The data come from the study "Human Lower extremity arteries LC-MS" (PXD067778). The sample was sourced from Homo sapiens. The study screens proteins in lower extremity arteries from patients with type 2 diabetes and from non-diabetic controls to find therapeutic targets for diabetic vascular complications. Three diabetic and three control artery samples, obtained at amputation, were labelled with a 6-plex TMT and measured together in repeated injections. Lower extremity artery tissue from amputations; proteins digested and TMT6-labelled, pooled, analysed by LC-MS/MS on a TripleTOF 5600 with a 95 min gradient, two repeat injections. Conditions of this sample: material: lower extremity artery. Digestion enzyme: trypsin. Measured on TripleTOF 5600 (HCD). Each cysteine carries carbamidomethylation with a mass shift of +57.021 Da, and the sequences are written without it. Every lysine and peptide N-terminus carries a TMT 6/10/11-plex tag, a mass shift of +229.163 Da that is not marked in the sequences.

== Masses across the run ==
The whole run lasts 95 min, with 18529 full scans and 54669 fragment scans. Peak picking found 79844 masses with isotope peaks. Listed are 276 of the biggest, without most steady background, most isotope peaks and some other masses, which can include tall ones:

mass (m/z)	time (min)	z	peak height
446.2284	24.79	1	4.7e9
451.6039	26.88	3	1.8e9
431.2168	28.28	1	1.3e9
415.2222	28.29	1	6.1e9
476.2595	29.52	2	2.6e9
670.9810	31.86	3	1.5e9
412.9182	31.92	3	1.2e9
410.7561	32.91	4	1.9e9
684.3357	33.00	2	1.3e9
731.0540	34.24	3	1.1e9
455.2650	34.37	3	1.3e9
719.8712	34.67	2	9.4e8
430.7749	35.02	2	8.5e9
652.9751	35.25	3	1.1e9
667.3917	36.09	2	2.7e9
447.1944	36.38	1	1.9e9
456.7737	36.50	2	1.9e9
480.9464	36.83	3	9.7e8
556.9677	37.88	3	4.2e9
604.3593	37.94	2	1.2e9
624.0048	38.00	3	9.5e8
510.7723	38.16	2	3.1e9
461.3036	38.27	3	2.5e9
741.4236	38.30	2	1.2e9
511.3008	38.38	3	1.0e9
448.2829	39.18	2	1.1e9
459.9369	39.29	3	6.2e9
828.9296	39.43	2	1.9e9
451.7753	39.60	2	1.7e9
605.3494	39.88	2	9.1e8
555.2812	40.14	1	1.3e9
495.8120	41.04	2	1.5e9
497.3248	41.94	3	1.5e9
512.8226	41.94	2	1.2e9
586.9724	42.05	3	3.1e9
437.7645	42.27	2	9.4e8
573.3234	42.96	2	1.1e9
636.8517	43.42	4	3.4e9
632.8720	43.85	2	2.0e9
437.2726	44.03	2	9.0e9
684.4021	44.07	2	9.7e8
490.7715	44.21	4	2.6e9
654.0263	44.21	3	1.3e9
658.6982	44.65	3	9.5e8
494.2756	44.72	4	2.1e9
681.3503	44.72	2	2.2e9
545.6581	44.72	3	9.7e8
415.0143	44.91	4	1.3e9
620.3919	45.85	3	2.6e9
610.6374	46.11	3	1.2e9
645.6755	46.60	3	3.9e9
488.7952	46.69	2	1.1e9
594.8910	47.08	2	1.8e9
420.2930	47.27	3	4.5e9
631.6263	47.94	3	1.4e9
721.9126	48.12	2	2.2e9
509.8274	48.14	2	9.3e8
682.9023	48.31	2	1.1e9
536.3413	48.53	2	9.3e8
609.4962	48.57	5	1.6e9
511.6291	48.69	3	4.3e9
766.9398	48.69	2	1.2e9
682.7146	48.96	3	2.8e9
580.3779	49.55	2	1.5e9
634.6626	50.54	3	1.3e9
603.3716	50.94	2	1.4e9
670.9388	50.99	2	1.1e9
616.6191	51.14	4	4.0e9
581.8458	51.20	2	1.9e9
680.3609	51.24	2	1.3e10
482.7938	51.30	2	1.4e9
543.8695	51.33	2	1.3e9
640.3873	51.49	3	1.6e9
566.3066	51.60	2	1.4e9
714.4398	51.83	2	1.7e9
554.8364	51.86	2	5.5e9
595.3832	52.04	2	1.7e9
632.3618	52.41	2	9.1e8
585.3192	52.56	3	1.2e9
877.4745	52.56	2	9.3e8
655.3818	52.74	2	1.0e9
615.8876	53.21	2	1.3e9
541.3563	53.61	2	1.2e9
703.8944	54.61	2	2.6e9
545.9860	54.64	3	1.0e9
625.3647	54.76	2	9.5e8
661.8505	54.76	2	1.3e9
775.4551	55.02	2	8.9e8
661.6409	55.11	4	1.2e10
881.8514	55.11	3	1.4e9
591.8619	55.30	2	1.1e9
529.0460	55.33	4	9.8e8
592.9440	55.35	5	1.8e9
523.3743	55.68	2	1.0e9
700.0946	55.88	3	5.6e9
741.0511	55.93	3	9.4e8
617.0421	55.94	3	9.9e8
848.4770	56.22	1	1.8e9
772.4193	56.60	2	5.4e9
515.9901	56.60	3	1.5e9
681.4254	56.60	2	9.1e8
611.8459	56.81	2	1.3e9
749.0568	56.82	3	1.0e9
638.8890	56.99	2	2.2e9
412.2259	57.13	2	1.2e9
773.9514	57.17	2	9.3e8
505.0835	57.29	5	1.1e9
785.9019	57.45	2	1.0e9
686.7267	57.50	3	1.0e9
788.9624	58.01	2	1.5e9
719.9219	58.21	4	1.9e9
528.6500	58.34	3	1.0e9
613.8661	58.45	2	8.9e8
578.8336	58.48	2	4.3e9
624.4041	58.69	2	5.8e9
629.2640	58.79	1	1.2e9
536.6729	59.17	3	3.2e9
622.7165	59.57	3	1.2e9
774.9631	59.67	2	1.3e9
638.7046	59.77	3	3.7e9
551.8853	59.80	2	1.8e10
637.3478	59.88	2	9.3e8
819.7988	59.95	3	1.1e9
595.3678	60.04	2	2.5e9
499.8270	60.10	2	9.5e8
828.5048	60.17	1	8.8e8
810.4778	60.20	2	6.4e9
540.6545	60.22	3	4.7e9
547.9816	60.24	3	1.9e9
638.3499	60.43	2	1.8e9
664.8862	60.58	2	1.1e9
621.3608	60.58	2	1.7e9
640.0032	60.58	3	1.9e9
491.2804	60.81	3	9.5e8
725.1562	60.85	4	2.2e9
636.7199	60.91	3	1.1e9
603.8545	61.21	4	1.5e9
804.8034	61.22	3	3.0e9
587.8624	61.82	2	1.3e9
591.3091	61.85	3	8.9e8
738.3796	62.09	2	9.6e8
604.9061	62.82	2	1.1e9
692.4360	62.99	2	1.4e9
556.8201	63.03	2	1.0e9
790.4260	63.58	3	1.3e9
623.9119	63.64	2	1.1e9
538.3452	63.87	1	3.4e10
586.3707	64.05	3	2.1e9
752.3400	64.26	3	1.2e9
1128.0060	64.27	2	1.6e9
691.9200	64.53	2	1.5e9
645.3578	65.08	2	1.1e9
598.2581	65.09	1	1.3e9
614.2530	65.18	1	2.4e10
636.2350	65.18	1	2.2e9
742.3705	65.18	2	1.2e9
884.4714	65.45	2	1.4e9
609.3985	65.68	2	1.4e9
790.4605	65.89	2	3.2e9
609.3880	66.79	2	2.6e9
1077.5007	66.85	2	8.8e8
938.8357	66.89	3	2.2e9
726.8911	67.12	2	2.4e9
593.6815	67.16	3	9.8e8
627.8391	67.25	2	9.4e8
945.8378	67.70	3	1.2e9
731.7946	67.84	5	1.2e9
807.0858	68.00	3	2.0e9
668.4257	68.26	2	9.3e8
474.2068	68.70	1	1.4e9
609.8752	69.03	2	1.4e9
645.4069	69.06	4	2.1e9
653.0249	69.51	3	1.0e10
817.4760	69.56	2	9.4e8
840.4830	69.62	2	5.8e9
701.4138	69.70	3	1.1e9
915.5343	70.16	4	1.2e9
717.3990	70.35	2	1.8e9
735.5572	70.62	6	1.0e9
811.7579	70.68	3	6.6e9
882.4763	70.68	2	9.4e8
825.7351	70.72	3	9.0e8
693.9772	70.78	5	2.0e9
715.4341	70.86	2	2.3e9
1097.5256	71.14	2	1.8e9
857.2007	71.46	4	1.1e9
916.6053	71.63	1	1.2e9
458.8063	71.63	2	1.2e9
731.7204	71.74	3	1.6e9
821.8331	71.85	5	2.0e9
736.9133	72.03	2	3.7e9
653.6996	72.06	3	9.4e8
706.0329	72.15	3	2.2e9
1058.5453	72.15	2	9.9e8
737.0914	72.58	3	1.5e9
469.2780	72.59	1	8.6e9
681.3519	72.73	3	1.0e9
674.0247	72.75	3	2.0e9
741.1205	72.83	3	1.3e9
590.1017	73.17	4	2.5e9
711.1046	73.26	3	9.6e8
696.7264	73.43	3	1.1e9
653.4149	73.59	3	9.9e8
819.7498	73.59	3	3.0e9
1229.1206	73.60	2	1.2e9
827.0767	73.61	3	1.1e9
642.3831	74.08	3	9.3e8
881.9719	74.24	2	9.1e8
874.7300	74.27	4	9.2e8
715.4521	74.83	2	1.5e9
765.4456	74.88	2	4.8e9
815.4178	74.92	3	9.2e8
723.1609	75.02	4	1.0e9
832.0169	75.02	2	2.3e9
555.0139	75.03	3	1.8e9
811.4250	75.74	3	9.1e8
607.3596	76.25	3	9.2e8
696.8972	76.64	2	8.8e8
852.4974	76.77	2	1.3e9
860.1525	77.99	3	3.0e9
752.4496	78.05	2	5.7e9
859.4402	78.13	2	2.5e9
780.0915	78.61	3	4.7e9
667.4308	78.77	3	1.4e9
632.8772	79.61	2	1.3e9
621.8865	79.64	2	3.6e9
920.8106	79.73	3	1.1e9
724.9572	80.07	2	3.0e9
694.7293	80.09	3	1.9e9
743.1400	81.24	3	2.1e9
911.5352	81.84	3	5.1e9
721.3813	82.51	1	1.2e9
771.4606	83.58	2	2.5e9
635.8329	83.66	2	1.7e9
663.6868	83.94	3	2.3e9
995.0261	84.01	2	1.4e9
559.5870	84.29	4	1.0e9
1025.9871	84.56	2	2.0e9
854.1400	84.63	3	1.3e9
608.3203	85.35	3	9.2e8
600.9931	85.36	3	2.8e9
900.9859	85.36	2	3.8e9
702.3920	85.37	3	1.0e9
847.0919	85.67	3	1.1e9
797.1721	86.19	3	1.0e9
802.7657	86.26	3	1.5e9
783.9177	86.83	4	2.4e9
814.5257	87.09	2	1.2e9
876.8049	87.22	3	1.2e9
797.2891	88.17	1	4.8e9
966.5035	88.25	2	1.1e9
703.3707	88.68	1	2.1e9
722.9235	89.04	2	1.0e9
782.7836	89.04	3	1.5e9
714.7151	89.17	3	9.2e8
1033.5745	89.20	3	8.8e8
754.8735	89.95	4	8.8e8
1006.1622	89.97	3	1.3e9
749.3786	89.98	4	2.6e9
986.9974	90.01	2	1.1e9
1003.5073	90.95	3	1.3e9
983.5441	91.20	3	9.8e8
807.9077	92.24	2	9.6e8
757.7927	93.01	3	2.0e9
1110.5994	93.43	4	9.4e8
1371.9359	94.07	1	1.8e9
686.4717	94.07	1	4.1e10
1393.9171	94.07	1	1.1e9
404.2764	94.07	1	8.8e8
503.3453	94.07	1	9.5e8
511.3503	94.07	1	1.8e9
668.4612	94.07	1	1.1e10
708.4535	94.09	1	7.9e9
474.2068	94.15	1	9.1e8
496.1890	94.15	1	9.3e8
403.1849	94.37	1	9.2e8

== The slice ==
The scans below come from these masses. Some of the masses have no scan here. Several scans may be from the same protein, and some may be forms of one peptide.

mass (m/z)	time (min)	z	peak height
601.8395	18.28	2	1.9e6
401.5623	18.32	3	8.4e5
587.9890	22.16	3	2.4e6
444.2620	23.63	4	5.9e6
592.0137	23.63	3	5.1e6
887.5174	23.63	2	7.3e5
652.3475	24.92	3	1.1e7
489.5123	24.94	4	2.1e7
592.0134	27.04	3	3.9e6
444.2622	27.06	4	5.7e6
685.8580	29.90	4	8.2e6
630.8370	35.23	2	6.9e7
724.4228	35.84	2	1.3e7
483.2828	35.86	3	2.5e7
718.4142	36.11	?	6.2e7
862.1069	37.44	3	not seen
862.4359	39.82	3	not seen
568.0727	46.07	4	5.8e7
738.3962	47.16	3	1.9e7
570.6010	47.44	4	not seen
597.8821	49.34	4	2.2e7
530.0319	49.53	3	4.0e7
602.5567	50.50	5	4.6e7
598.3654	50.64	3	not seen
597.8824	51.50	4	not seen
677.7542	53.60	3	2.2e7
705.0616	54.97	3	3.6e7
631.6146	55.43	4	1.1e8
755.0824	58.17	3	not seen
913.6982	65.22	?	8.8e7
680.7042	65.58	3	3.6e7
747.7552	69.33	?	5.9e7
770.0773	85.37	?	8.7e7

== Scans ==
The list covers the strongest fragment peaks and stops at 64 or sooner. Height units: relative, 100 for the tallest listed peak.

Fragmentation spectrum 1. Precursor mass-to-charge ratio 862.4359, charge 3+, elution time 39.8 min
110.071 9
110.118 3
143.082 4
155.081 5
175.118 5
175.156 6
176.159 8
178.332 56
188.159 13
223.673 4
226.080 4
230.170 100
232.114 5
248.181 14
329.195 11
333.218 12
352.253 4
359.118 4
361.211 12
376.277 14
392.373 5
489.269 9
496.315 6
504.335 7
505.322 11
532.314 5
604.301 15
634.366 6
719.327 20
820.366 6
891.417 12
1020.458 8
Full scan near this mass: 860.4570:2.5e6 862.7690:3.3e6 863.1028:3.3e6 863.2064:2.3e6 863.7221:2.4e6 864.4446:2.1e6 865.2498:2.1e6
Top hit: MQN[Deamidated]DTAENETTEKEEK (confidence 0.98)
Annotated peaks:
230.17: cleaved tag
333.22: a1
361.21: b1
376.28: y1
489.27: b2
496.32: y4(2+)
505.32: y2
604.30: b3
634.37: y3
719.33: b4
820.37: b5
891.42: b6
1020.46: b7

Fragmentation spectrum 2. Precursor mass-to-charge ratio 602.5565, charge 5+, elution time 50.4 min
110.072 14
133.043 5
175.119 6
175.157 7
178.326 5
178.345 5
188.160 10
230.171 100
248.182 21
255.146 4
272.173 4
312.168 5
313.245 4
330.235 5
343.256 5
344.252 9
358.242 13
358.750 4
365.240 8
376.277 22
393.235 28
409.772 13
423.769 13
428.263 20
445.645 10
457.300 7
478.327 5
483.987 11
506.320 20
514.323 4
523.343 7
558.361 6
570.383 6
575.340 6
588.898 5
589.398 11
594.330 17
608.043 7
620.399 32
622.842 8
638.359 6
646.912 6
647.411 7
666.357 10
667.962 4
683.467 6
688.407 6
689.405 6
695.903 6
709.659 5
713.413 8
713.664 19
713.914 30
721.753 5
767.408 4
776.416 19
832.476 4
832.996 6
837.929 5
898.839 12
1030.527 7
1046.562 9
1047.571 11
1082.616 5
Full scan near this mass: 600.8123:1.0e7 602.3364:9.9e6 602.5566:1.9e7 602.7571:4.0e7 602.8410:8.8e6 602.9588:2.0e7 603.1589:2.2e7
Top hit: QKMPEDGLSDDKKPFK (confidence 0.99)
Annotated peaks:
230.17: cleaved tag
330.24: a1
376.28: y1
423.77: b3(2+)
445.65: y5(3+)
483.99: y6(3+)
506.32: y2-NH3
523.34: y2
594.33: b6(2+)
608.04: y10(3+)
620.40: y3
622.84: b7(2+)
667.96: y5(2+)
689.41: y12(3+)
721.75: y13(3+)
837.93: b11(2+)

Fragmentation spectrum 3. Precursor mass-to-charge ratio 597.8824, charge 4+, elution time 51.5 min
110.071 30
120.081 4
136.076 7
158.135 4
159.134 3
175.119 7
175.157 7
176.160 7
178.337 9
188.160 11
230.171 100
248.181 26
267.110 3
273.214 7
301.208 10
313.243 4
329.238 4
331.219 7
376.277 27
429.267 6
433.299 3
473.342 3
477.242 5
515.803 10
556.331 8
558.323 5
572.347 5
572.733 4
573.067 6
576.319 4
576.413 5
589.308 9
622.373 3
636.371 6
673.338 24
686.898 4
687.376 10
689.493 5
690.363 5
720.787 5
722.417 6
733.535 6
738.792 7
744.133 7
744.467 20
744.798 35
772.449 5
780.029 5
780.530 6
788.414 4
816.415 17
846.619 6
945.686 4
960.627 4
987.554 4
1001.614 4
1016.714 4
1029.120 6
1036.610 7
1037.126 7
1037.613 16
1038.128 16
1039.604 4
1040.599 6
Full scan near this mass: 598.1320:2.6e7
Top hit: AQEDKLQTAVLKK (confidence 0.99)
Annotated peaks:
230.17: cleaved tag
273.21: a1
301.21: b1
376.28: y1
429.27: b2
515.80: b5(2+)
572.35: b6(2+)
572.73: y9(3+)
573.07: y9(3+) 13C
636.37: b7(2+)
673.34: b4
686.90: b8(2+)
722.42: b9(2+)
733.54: y2
846.62: y3
945.69: y4

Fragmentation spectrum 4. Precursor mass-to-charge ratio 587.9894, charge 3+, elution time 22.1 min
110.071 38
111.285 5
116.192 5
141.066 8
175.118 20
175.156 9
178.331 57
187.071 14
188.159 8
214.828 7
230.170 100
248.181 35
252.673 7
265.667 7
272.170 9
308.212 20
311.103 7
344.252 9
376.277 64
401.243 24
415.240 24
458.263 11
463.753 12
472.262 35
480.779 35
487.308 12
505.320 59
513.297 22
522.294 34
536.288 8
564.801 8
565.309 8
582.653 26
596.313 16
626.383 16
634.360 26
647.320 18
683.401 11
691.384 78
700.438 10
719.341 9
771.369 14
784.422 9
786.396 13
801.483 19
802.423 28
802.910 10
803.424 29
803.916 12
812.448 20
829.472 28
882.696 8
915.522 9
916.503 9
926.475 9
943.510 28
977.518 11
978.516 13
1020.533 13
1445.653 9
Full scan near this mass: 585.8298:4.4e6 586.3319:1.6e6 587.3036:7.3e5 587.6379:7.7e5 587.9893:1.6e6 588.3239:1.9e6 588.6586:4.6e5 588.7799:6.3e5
Top hit: RGSIGENQGEEK (confidence 0.99)
Annotated peaks:
187.07: internal GE
230.17: cleaved tag
265.67: b3(2+)
376.28: y1
415.24: b6(2+)
463.75: b7-NH3(2+)
472.26: b7(2+)
487.31: y2-H2O
505.32: y2
513.30: b3-NH3
536.29: b8(2+)
564.80: b9(2+)
626.38: b4-NH3
634.36: y3
683.40: b5-NH3
691.38: y4
700.44: b5
801.48: a6
802.42: y5-NH3
812.45: b6-NH3
829.47: b6
915.52: a7
943.51: b7

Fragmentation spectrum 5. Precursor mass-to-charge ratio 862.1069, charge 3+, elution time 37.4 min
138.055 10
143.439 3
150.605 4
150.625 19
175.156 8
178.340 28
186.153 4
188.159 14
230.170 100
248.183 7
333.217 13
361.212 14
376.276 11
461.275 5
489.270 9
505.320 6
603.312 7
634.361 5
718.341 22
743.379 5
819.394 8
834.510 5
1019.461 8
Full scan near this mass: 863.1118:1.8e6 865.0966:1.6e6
Against scan 1, the neutral mass is about 0.99 Da lighter. Shared peaks include that scan's b1, b2, y1, y2 and y3. Moved by the same mass: scan 1's b3 to 603.31, b4 to 718.34, b5 to 819.39, b7 to 1019.46.
Top hit: MQNDTAENETTEKEEK (confidence 0.99)
Annotated peaks:
230.17: cleaved tag
333.22: a1
361.21: b1
376.28: y1
461.28: a2
489.27: b2
505.32: y2
603.31: b3
634.36: y3
718.34: b4
819.39: b5
1019.46: b7

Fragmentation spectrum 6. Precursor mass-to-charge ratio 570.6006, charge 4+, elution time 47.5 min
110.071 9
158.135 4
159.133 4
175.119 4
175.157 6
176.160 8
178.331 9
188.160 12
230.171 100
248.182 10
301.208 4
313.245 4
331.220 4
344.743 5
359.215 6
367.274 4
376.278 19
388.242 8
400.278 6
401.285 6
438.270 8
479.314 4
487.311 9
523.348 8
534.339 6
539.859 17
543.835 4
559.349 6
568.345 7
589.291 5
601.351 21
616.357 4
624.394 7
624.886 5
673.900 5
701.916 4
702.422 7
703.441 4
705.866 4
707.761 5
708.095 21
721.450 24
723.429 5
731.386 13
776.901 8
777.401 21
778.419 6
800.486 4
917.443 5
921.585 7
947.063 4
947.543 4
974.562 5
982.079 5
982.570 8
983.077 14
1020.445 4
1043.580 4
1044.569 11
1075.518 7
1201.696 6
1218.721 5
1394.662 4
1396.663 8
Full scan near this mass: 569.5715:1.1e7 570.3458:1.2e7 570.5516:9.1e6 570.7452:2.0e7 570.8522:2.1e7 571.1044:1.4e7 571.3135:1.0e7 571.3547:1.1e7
Top hit: EKLQEDKPTFK (confidence 0.99)
Annotated peaks:
230.17: cleaved tag
331.22: a1
359.22: b1
376.28: y1
479.31: b4(2+)
523.35: y2
539.86: y5(2+)
543.84: b5(2+)
601.35: b6(2+)
624.39: y3
703.44: y4-H2O
721.45: y4
1201.70: b6

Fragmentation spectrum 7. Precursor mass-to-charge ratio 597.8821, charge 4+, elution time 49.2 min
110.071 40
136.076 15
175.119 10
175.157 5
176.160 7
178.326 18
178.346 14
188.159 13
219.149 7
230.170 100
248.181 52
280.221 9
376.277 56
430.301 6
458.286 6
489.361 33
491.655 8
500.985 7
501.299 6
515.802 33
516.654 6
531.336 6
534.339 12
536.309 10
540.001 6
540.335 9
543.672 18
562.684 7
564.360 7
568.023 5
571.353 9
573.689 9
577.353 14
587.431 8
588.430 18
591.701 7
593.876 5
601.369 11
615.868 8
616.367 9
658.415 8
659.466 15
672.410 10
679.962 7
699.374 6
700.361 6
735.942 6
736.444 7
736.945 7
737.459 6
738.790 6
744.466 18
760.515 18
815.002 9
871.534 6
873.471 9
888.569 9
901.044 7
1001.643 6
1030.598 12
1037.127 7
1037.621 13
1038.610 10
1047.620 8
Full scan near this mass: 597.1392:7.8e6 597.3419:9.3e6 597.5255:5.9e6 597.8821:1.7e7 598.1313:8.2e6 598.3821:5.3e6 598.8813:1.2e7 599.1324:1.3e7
Top hit: KAQEDKLQTAVLK (confidence 0.99)
Annotated peaks:
230.17: cleaved tag
376.28: y1
458.29: b4(2+)
489.36: y2
500.99: b7(3+)
515.80: b5(2+)
543.67: b8(3+)
577.35: b9(3+)
587.43: b1
588.43: y3
601.37: y12(3+)
659.47: y4
679.96: y8(2+)
760.52: y5
815.00: b8(2+)
888.57: y6
901.04: b10(2+)
1030.60: b5

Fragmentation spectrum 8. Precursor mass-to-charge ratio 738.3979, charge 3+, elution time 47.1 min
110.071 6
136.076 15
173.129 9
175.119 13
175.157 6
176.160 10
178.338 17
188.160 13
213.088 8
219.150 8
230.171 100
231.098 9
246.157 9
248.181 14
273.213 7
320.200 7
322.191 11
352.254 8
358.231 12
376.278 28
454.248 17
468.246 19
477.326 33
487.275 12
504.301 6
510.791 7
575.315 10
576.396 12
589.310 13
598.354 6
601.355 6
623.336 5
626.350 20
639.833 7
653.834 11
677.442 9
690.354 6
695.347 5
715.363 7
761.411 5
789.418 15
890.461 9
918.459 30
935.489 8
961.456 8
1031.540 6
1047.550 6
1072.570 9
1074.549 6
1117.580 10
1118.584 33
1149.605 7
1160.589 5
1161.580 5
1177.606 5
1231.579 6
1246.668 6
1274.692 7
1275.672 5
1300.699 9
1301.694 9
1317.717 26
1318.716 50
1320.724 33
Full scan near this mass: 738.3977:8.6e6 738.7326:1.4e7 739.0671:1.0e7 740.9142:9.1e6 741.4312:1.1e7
Top hit: QERYEIEETETVTK (confidence 0.99)
Annotated peaks:
136.08: imm Y
230.17: cleaved tag
322.19: b3(2+)
358.23: b1
376.28: y1
468.25: b5(2+)
477.33: y2
487.28: b2
576.40: y3
589.31: b7(2+)
626.35: b3-NH3
653.83: b8(2+)
677.44: y4
695.35: b9-H2O(2+)
789.42: b4-NH3
918.46: b5-NH3
935.49: b5
1031.54: b6-NH3
1160.59: b7-NH3
1177.61: b7

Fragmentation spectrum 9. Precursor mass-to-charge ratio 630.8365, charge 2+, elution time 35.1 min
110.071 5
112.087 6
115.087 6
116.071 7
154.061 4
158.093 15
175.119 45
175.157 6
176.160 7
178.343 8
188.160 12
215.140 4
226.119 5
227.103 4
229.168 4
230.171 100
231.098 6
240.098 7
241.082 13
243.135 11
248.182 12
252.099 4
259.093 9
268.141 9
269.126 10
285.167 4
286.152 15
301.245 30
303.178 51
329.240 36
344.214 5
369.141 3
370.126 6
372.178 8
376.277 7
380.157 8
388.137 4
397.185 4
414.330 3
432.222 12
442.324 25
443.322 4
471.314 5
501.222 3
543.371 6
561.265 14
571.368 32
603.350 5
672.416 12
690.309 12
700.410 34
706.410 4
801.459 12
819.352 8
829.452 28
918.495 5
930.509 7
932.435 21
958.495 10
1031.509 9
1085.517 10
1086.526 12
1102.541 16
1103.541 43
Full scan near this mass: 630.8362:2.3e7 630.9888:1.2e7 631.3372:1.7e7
Top hit: VLEEEEQR (confidence 0.99)
Annotated peaks:
112.09: imm R-NH3
158.09: y1-NH3
175.12: y1
215.14: internal LE-CO
230.17: cleaved tag
231.10: internal EE-CO
241.08: internal EE-H2O
243.14: internal LE
259.09: internal EE
285.17: y2-H2O
286.15: y2-NH3
301.25: a1
303.18: y2
329.24: b1
370.13: internal EEE-H2O
372.18: internal LEE
388.14: internal EEE
414.33: a2
432.22: y3
442.32: b2
501.22: internal LEEE
543.37: a3
561.27: y4
571.37: b3
672.42: a4
690.31: y5
700.41: b4
801.46: a5
819.35: y6
829.45: b5
932.44: y7
958.50: b6

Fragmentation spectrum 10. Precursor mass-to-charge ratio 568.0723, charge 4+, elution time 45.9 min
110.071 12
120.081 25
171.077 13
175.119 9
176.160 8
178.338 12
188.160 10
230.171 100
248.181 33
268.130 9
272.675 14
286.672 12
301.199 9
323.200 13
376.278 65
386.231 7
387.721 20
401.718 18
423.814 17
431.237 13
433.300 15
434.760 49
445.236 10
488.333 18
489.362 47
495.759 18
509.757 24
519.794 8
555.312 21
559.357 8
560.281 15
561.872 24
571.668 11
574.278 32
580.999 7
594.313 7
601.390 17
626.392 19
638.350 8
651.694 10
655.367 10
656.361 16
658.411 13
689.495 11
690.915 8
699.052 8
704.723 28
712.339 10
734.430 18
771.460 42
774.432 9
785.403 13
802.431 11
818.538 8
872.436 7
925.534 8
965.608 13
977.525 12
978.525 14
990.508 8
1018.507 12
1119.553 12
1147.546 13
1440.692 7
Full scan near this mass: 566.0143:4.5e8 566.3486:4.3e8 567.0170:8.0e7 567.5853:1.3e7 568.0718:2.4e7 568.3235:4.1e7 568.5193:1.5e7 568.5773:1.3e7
Top hit: RGETESEEFEKLK (confidence 0.99)
Annotated peaks:
120.08: imm F
230.17: cleaved tag
286.67: b3(2+)
376.28: y1
401.72: b5(2+)
423.81: y3(2+)
445.24: b6(2+)
488.33: y4(2+)
489.36: y2
509.76: b7(2+)
555.31: b3-NH3
561.87: y5(2+)
574.28: b8(2+)
594.31: b11(3+)
626.39: y6(2+)
656.36: b4-NH3
690.92: y7(2+)
712.34: b10(2+)
734.43: y8(2+)
774.43: a5
785.40: b5-NH3
802.43: b5
872.44: b6-NH3
990.51: a7
1018.51: b7
1119.55: a8
1147.55: b8

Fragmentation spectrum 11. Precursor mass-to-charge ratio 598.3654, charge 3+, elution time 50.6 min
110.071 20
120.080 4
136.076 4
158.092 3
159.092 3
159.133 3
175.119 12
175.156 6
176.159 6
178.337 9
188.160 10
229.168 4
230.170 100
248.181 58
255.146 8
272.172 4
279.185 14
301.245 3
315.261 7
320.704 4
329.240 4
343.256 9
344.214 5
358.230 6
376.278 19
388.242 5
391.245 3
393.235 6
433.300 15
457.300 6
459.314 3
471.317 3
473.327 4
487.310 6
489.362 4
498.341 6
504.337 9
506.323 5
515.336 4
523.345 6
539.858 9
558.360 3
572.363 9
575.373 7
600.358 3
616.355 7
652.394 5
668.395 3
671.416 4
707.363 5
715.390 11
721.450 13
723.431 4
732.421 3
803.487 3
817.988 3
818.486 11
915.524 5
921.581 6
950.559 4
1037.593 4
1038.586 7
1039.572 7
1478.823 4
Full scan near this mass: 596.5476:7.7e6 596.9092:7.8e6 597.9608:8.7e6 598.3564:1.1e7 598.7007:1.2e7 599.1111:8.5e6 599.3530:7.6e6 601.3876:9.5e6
Relative to scan 6, the neutral mass is about 486.30 Da lighter. Shared peaks include that scan's y1, y2, y4 and y5(2+). Shifted by that mass: scan 6's b6 to 715.39 (b4 here).
Top hit: LQEDKPTFK (confidence 0.99)
Annotated peaks:
120.08: imm F
230.17: cleaved tag
315.26: a1
343.26: b1
376.28: y1
471.32: b2
506.32: y2-NH3
523.35: y2
539.86: y5(2+)
572.36: a3
600.36: b3
715.39: b4
721.45: y4

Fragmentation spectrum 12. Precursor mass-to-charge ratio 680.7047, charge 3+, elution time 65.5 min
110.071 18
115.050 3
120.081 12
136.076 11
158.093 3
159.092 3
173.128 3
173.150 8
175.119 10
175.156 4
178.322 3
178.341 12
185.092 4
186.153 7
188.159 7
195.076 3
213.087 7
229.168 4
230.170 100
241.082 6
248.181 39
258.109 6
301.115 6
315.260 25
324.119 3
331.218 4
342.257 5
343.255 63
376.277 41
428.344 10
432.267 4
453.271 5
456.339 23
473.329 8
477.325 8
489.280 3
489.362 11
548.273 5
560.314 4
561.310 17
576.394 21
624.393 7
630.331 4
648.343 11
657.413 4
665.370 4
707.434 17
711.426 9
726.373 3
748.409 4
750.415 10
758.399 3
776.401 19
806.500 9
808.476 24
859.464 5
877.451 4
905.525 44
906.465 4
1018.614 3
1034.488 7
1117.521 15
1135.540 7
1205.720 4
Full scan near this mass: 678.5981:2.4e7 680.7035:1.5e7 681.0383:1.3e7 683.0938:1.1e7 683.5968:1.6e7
Top hit: TTESQEETVVMSLK (confidence 0.99)
Annotated peaks:
230.17: cleaved tag
331.22: b1
376.28: y1
432.27: b2
489.36: y2
561.31: b3
576.39: y3
630.33: b4-H2O
648.34: b4
707.43: y4
748.41: a5
776.40: b5
806.50: y5
1034.49: b7
1117.52: b8-H2O
1135.54: b8

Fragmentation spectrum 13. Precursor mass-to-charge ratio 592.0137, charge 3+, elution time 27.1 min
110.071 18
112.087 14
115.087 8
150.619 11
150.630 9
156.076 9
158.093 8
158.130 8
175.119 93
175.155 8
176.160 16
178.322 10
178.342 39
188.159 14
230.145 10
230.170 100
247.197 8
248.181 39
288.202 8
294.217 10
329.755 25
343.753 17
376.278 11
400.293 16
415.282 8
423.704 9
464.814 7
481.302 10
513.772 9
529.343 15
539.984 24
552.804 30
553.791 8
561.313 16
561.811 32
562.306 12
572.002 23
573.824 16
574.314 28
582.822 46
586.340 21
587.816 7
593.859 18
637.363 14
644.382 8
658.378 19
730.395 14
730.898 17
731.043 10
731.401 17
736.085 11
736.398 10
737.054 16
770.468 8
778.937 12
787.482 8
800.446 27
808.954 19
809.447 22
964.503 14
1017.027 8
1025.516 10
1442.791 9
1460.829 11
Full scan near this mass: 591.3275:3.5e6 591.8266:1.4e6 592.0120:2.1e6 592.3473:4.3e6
Top hit: KVLEEEEQRR (confidence 0.99)
Annotated peaks:
112.09: imm R-NH3
158.09: y1-NH3
175.12: y1
230.15: y3(2+)
230.17: cleaved tag
294.22: b1(2+)
343.75: b2(2+)
400.29: b3(2+)
423.70: y6(2+)
464.81: b4(2+)
529.34: b5(2+)
586.34: precursor-NH3(3+)
593.86: b6(2+)
658.38: b7(2+)
800.45: b9(2+)

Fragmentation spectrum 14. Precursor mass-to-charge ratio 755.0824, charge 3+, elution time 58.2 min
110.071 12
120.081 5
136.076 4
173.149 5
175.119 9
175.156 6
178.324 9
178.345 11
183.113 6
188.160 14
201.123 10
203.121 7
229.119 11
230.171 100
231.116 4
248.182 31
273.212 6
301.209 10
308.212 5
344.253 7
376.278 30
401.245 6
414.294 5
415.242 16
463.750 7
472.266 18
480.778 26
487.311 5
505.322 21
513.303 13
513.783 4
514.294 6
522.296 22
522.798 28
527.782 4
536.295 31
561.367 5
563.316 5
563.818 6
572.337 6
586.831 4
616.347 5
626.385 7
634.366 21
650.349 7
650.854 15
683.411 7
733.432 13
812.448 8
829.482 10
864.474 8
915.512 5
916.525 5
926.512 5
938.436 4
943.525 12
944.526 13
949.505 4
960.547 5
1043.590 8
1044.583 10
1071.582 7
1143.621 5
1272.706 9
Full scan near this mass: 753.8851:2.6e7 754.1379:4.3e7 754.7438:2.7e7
Top hit: RGSIGENQVEVMVEEK selected as M+1 (confidence 0.99)
Annotated peaks:
230.17: cleaved tag
376.28: y1
415.24: b6(2+)
463.75: b7-NH3(2+)
472.27: b7(2+)
487.31: y2-H2O
505.32: y2
513.30: b3-NH3
527.78: b8-NH3(2+)
536.30: b8(2+)
616.35: y3-H2O
626.39: b4-NH3
634.37: y3
650.35: b10(2+)
650.85: b10(2+) 13C
683.41: b5-NH3
733.43: y4
812.45: b6-NH3
829.48: b6
864.47: y5
943.53: b7
944.53: b7 13C
1043.59: a8
1071.58: b8

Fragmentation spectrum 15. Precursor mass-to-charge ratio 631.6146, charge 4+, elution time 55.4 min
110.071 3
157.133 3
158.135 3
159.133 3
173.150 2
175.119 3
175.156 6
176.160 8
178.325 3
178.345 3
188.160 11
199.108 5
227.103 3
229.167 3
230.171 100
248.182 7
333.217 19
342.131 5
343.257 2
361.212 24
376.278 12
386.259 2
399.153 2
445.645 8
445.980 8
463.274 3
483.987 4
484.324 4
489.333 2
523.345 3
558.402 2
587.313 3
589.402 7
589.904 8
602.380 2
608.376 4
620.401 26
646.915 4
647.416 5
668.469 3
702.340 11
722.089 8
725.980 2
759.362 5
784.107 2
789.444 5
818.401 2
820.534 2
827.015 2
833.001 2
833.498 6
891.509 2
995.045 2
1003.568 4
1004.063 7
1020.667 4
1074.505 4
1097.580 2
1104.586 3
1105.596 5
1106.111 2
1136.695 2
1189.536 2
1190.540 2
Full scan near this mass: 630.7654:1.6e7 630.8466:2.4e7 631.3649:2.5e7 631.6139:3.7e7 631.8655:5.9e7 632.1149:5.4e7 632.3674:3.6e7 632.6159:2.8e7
Against scan 2, the neutral mass is about 485.32 Da lighter. The peaks in common include scan 2's y1, y2, y3, y5(3+) and y6(3+).
Top hit: MPEDGLSDDKKPFK (confidence 0.99)
Annotated peaks:
230.17: cleaved tag
333.22: a1
342.13: internal PED
361.21: b1
376.28: y1
399.15: internal PEDG
445.65: y5(3+)
445.98: y5(3+) 13C
483.99: y6(3+)
484.32: y6(3+) 13C
489.33: y4(2+)
523.35: y2
587.31: b3
620.40: y3
702.34: b4
759.36: b5
1074.51: b8
1189.54: b9
1190.54: b9 13C

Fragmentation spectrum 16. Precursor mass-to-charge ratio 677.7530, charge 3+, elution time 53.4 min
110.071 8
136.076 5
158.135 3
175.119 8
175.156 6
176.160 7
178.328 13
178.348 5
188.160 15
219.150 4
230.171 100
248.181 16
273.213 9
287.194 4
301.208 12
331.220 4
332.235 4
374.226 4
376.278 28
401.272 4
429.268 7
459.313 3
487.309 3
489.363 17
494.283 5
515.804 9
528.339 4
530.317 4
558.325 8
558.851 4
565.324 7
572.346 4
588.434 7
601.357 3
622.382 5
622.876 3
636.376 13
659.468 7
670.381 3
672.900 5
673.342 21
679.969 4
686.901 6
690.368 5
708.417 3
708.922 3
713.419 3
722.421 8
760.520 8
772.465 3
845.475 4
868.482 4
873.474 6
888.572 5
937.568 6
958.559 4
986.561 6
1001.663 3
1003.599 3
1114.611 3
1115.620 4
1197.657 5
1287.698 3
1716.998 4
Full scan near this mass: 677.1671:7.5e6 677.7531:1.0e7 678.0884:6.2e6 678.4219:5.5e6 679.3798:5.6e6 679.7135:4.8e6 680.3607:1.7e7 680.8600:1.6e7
Compared with scan 7, the neutral mass is about 357.26 Da lighter. The peaks in common include that scan's y1, y2, y3, y4, y5, y6 and y8(2+). Moved by the same mass, divided by the ion's charge: scan 7's b5 to 673.34 (b4 here), b8(2+) to 636.38 (b7(2+) here), b10(2+) to 722.42 (b9(2+) here).
Top hit: AQEDKLQTAVLK (confidence 0.99)
Annotated peaks:
230.17: cleaved tag
273.21: a1
301.21: b1
376.28: y1
401.27: a2
429.27: b2
489.36: y2
515.80: b5(2+)
530.32: a3
572.35: b6(2+)
588.43: y3
636.38: b7(2+)
659.47: y4
673.34: b4
679.97: y8(2+)
686.90: b8(2+)
713.42: b9-H2O(2+)
722.42: b9(2+)
760.52: y5
888.57: y6
1001.66: y7

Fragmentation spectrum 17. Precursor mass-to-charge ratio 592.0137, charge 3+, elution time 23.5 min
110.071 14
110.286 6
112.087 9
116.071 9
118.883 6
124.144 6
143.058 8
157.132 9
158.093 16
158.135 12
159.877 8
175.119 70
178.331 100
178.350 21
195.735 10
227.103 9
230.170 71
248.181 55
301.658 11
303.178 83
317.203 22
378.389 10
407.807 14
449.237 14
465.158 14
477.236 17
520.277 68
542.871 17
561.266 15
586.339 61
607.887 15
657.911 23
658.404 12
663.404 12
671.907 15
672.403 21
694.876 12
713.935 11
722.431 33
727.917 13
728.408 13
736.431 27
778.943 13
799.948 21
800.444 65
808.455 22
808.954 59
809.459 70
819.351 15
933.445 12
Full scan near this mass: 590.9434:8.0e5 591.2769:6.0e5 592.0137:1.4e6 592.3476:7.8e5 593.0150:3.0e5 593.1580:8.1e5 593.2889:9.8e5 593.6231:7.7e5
Compared with scan 9, the neutral mass is about 513.36 Da heavier. Recurring here: that scan's y1, y2, y4 and y6.
Top hit: RKVLEEEEQR (confidence 0.99)
Annotated peaks:
112.09: imm R-NH3
158.09: y1-NH3
175.12: y1
230.17: cleaved tag
303.18: y2
542.87: b5(2+)
561.27: y4
586.34: precursor-NH3(3+)
663.40: b7-NH3(2+)
671.91: b7(2+)
694.88: y9(2+)
727.92: b8-NH3(2+)
736.43: b8(2+)
819.35: y6

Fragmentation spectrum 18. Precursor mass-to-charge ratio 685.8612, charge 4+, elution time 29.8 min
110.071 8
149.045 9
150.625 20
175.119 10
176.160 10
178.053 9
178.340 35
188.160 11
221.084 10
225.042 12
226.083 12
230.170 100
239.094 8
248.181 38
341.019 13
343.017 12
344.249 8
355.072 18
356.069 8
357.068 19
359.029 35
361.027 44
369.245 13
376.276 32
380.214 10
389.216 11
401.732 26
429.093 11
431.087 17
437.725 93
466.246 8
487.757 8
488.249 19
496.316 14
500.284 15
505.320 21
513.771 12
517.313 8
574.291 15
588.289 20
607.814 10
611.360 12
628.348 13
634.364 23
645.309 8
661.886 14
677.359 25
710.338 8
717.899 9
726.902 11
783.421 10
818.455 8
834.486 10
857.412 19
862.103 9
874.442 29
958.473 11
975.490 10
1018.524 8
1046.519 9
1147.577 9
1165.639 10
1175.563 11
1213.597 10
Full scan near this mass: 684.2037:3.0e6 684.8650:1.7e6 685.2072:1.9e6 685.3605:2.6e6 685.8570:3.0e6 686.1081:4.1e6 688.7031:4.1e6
Against scan 5, the neutral mass is about 156.12 Da heavier. The peaks in common include scan 5's y1, y2 and y3. Moved by the same mass: scan 5's b4 to 874.44 (b5 here), b5 to 975.49 (b6 here), b7 to 1175.56 (b8 here).
Top hit: RMQNDTAENETTEKEEK (confidence 0.99)
Annotated peaks:
230.17: cleaved tag
376.28: y1
380.21: b4(2+)
437.73: b5(2+)
488.25: b6(2+)
496.32: y4(2+)
500.28: b2-NH3
505.32: y2
517.31: b2
588.29: b8(2+)
611.36: y6(2+)
628.35: b3-NH3
634.36: y3
645.31: b9(2+)
661.89: y7(2+)
717.90: y8-NH3(2+)
783.42: y9(2+)
857.41: b5-NH3
874.44: b5
958.47: b6-NH3
975.49: b6
1046.52: b7
1147.58: a8
1175.56: b8

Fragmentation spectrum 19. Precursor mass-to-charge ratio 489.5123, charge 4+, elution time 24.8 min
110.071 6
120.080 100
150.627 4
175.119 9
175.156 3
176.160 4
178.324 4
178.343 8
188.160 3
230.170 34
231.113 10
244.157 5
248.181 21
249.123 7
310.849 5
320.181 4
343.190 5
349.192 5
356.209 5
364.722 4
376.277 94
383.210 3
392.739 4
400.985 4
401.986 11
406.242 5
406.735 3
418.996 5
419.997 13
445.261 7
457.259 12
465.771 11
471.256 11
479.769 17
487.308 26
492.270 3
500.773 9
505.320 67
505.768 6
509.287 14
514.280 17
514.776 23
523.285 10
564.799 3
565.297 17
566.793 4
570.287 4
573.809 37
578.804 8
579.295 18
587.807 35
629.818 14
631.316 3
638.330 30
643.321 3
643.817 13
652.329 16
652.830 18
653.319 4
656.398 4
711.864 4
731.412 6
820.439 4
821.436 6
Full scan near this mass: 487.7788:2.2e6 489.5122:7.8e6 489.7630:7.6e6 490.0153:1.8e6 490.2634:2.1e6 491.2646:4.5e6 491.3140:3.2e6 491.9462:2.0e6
Top hit: RRGETESEEFEK (confidence 0.99)
Annotated peaks:
120.08: imm F
230.17: cleaved tag
244.16: y2-H2O(2+)
320.18: b6(3+)
349.19: b7(3+)
356.21: b4-NH3(2+)
364.72: b4(2+)
376.28: y1
406.24: b5-H2O(2+)
406.74: b5-NH3(2+)
471.26: b6-NH3(2+)
479.77: b6(2+)
487.31: y2-H2O
505.32: y2
514.28: b7-H2O(2+)
514.78: b7-NH3(2+)
523.29: b7(2+)
578.80: b8-H2O(2+)
579.30: b8-NH3(2+)
587.81: b8(2+)
643.32: b9-H2O(2+)
643.82: b9-NH3(2+)
652.33: b9(2+)
652.83: b9(2+) 13C

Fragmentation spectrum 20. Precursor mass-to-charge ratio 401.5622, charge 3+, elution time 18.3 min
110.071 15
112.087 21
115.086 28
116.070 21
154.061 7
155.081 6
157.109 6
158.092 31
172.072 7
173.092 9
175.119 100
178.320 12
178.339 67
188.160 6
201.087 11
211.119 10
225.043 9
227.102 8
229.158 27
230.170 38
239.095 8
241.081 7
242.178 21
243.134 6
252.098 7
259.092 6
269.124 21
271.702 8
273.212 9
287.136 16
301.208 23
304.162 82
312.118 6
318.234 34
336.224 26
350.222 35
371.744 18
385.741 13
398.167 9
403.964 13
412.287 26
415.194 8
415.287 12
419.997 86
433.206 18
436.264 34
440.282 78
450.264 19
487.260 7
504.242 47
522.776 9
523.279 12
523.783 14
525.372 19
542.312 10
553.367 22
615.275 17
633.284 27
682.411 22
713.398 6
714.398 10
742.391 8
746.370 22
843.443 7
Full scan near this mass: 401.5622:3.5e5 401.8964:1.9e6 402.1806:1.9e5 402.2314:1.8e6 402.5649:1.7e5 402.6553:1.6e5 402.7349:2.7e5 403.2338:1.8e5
Top hit: ARLEAEER (confidence 0.99)
Annotated peaks:
112.09: imm R-NH3
157.11: y1-H2O
158.09: y1-NH3
173.09: internal EA-CO
175.12: y1
201.09: internal EA
229.16: b2(2+)
230.17: cleaved tag
241.08: internal EE-H2O
243.13: internal LE
259.09: internal EE
273.21: a1
287.14: y2-NH3
301.21: b1
304.16: y2
350.22: b4(2+)
385.74: b5(2+)
415.19: y3-H2O
433.21: y3
440.28: b2-NH3
450.26: b6(2+)
504.24: y4
553.37: b3-NH3
615.28: y5-H2O
633.28: y5
682.41: b4-NH3
746.37: y6

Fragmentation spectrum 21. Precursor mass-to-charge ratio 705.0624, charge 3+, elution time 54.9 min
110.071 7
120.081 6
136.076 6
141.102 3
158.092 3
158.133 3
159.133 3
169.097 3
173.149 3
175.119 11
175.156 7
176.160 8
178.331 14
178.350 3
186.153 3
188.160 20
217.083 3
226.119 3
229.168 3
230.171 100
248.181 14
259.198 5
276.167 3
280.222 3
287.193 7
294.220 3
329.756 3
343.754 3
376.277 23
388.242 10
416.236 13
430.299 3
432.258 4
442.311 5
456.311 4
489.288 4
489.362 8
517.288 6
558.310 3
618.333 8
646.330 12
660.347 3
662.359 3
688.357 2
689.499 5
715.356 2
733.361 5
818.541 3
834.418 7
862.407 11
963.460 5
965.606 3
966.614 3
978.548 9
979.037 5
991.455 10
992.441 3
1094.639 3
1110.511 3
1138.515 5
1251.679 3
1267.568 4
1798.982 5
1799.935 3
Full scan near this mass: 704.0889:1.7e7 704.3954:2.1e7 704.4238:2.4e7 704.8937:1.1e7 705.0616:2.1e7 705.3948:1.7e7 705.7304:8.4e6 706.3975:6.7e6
Against scan 10, this peptide measures about 156.09 Da lighter. The peaks in common include scan 10's y1 and y2. Shifted by that mass: scan 10's b5 to 646.33 (b4 here), b7 to 862.41 (b6 here), b8 to 991.46 (b7 here).
Top hit: GETESEEFEKLK (confidence 0.99)
Annotated peaks:
120.08: imm F
230.17: cleaved tag
259.20: a1
287.19: b1
376.28: y1
388.24: a2
416.24: b2
489.29: a3
489.36: y2
517.29: b3
618.33: a4
646.33: b4
715.36: b5-H2O
733.36: b5
862.41: b6
991.46: b7
1138.52: b8
1267.57: b9

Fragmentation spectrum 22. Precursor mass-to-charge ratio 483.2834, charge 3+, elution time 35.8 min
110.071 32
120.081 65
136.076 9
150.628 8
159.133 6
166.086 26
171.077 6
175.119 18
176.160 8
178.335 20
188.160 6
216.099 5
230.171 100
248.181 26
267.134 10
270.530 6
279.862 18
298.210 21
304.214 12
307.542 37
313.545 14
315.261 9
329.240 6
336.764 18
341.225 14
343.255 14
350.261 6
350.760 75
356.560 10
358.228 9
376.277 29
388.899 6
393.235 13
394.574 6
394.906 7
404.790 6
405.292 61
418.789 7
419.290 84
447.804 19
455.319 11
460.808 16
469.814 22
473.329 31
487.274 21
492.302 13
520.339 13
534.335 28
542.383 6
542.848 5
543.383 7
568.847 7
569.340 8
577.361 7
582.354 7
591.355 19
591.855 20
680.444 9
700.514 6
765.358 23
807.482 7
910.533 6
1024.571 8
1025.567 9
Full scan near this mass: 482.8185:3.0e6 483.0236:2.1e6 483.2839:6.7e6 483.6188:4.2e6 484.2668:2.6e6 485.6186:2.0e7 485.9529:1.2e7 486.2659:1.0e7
Top hit: LKHTENTF (confidence 0.99)
Annotated peaks:
110.07: imm H
120.08: imm F
166.09: y1
230.17: cleaved tag
267.13: y2
315.26: a1
343.26: b1
350.76: b2(2+)
419.29: b3(2+)
460.81: b4-H2O(2+)
469.81: b4(2+)
534.34: b5(2+)
582.35: b6-H2O(2+)
591.36: b6(2+)
591.86: b6(2+) 13C
700.51: b2

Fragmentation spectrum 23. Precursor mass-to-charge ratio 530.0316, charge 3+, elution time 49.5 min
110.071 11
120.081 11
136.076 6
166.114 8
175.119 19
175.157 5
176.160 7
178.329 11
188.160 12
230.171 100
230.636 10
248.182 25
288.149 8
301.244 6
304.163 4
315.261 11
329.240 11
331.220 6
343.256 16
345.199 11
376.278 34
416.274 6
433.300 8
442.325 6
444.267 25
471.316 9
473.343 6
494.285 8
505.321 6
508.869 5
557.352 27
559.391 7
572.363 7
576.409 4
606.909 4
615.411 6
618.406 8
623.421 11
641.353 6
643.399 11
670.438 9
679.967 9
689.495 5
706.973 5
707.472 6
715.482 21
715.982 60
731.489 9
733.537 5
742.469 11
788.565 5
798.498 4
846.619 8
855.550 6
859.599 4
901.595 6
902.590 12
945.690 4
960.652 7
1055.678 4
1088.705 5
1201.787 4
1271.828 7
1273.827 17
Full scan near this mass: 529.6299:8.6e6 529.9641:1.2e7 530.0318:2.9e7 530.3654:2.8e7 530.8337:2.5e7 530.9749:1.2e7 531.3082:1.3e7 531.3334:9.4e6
Relative to scan 3, the neutral mass is about 800.43 Da lighter. Recurring here: that scan's y1, y2, y3 and y4.
Top hit: LQTAVLKK (confidence 0.99)
Annotated peaks:
230.17: cleaved tag
315.26: a1
343.26: b1
376.28: y1
471.32: b2
508.87: y5(2+)
559.39: y6(2+)
572.36: b3
606.91: b7(2+)
623.42: y7(2+)
643.40: b4
733.54: y2
742.47: b5
846.62: y3
855.55: b6
945.69: y4

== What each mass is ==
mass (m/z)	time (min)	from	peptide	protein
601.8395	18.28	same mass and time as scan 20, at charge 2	ARLEAEER	CALD1 (or a close relative)
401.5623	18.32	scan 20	ARLEAEER	CALD1 (or a close relative)
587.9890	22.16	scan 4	RGSIGENQGEEK	a variant or close relative of CALD1
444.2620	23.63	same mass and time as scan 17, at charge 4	RKVLEEEEQR	CALD1
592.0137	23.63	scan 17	RKVLEEEEQR	CALD1
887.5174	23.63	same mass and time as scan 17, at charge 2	RKVLEEEEQR	CALD1
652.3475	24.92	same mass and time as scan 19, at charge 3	RRGETESEEFEK	CALD1
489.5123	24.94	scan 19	RRGETESEEFEK	CALD1
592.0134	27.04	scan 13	KVLEEEEQRR	CALD1
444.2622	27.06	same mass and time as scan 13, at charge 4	KVLEEEEQRR	CALD1
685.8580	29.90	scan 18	RMQNDTAENETTEKEEK	CALD1
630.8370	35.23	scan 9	VLEEEEQR	CALD1
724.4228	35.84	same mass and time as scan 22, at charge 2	LKHTENTF	CALD1
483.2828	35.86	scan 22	LKHTENTF	CALD1
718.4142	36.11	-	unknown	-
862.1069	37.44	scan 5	MQNDTAENETTEKEEK	CALD1
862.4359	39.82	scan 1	MQN[Deamidated]DTAENETTEKEEK	CALD1
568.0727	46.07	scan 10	RGETESEEFEKLK	CALD1
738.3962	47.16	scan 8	QERYEIEETETVTK	CALD1
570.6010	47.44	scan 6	EKLQEDKPTFK	CALD1
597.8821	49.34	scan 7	KAQEDKLQTAVLK	CALD1
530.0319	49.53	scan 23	LQTAVLKK	CALD1
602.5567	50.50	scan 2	QKMPEDGLSDDKKPFK	CALD1
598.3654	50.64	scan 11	LQEDKPTFK	CALD1
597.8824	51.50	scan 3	AQEDKLQTAVLKK	CALD1
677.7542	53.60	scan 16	AQEDKLQTAVLK	CALD1
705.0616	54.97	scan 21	GETESEEFEKLK	CALD1
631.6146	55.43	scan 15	MPEDGLSDDKKPFK	CALD1
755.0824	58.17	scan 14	RGSIGENQVEVMVEEK selected as M+1	CALD1
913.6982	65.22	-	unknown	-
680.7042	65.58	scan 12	TTESQEETVVMSLK	CALD1
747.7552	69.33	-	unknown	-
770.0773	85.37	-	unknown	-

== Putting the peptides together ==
- Scans 1, 2, 3, 4, 5, 6, 7, 8, 9, 10, 11, 12, 13, 14, 15, 16, 17, 18, 19, 20, 21, 22 and 23: 22 peptides of Caldesmon (CALD1, Q05682) or of its close relatives.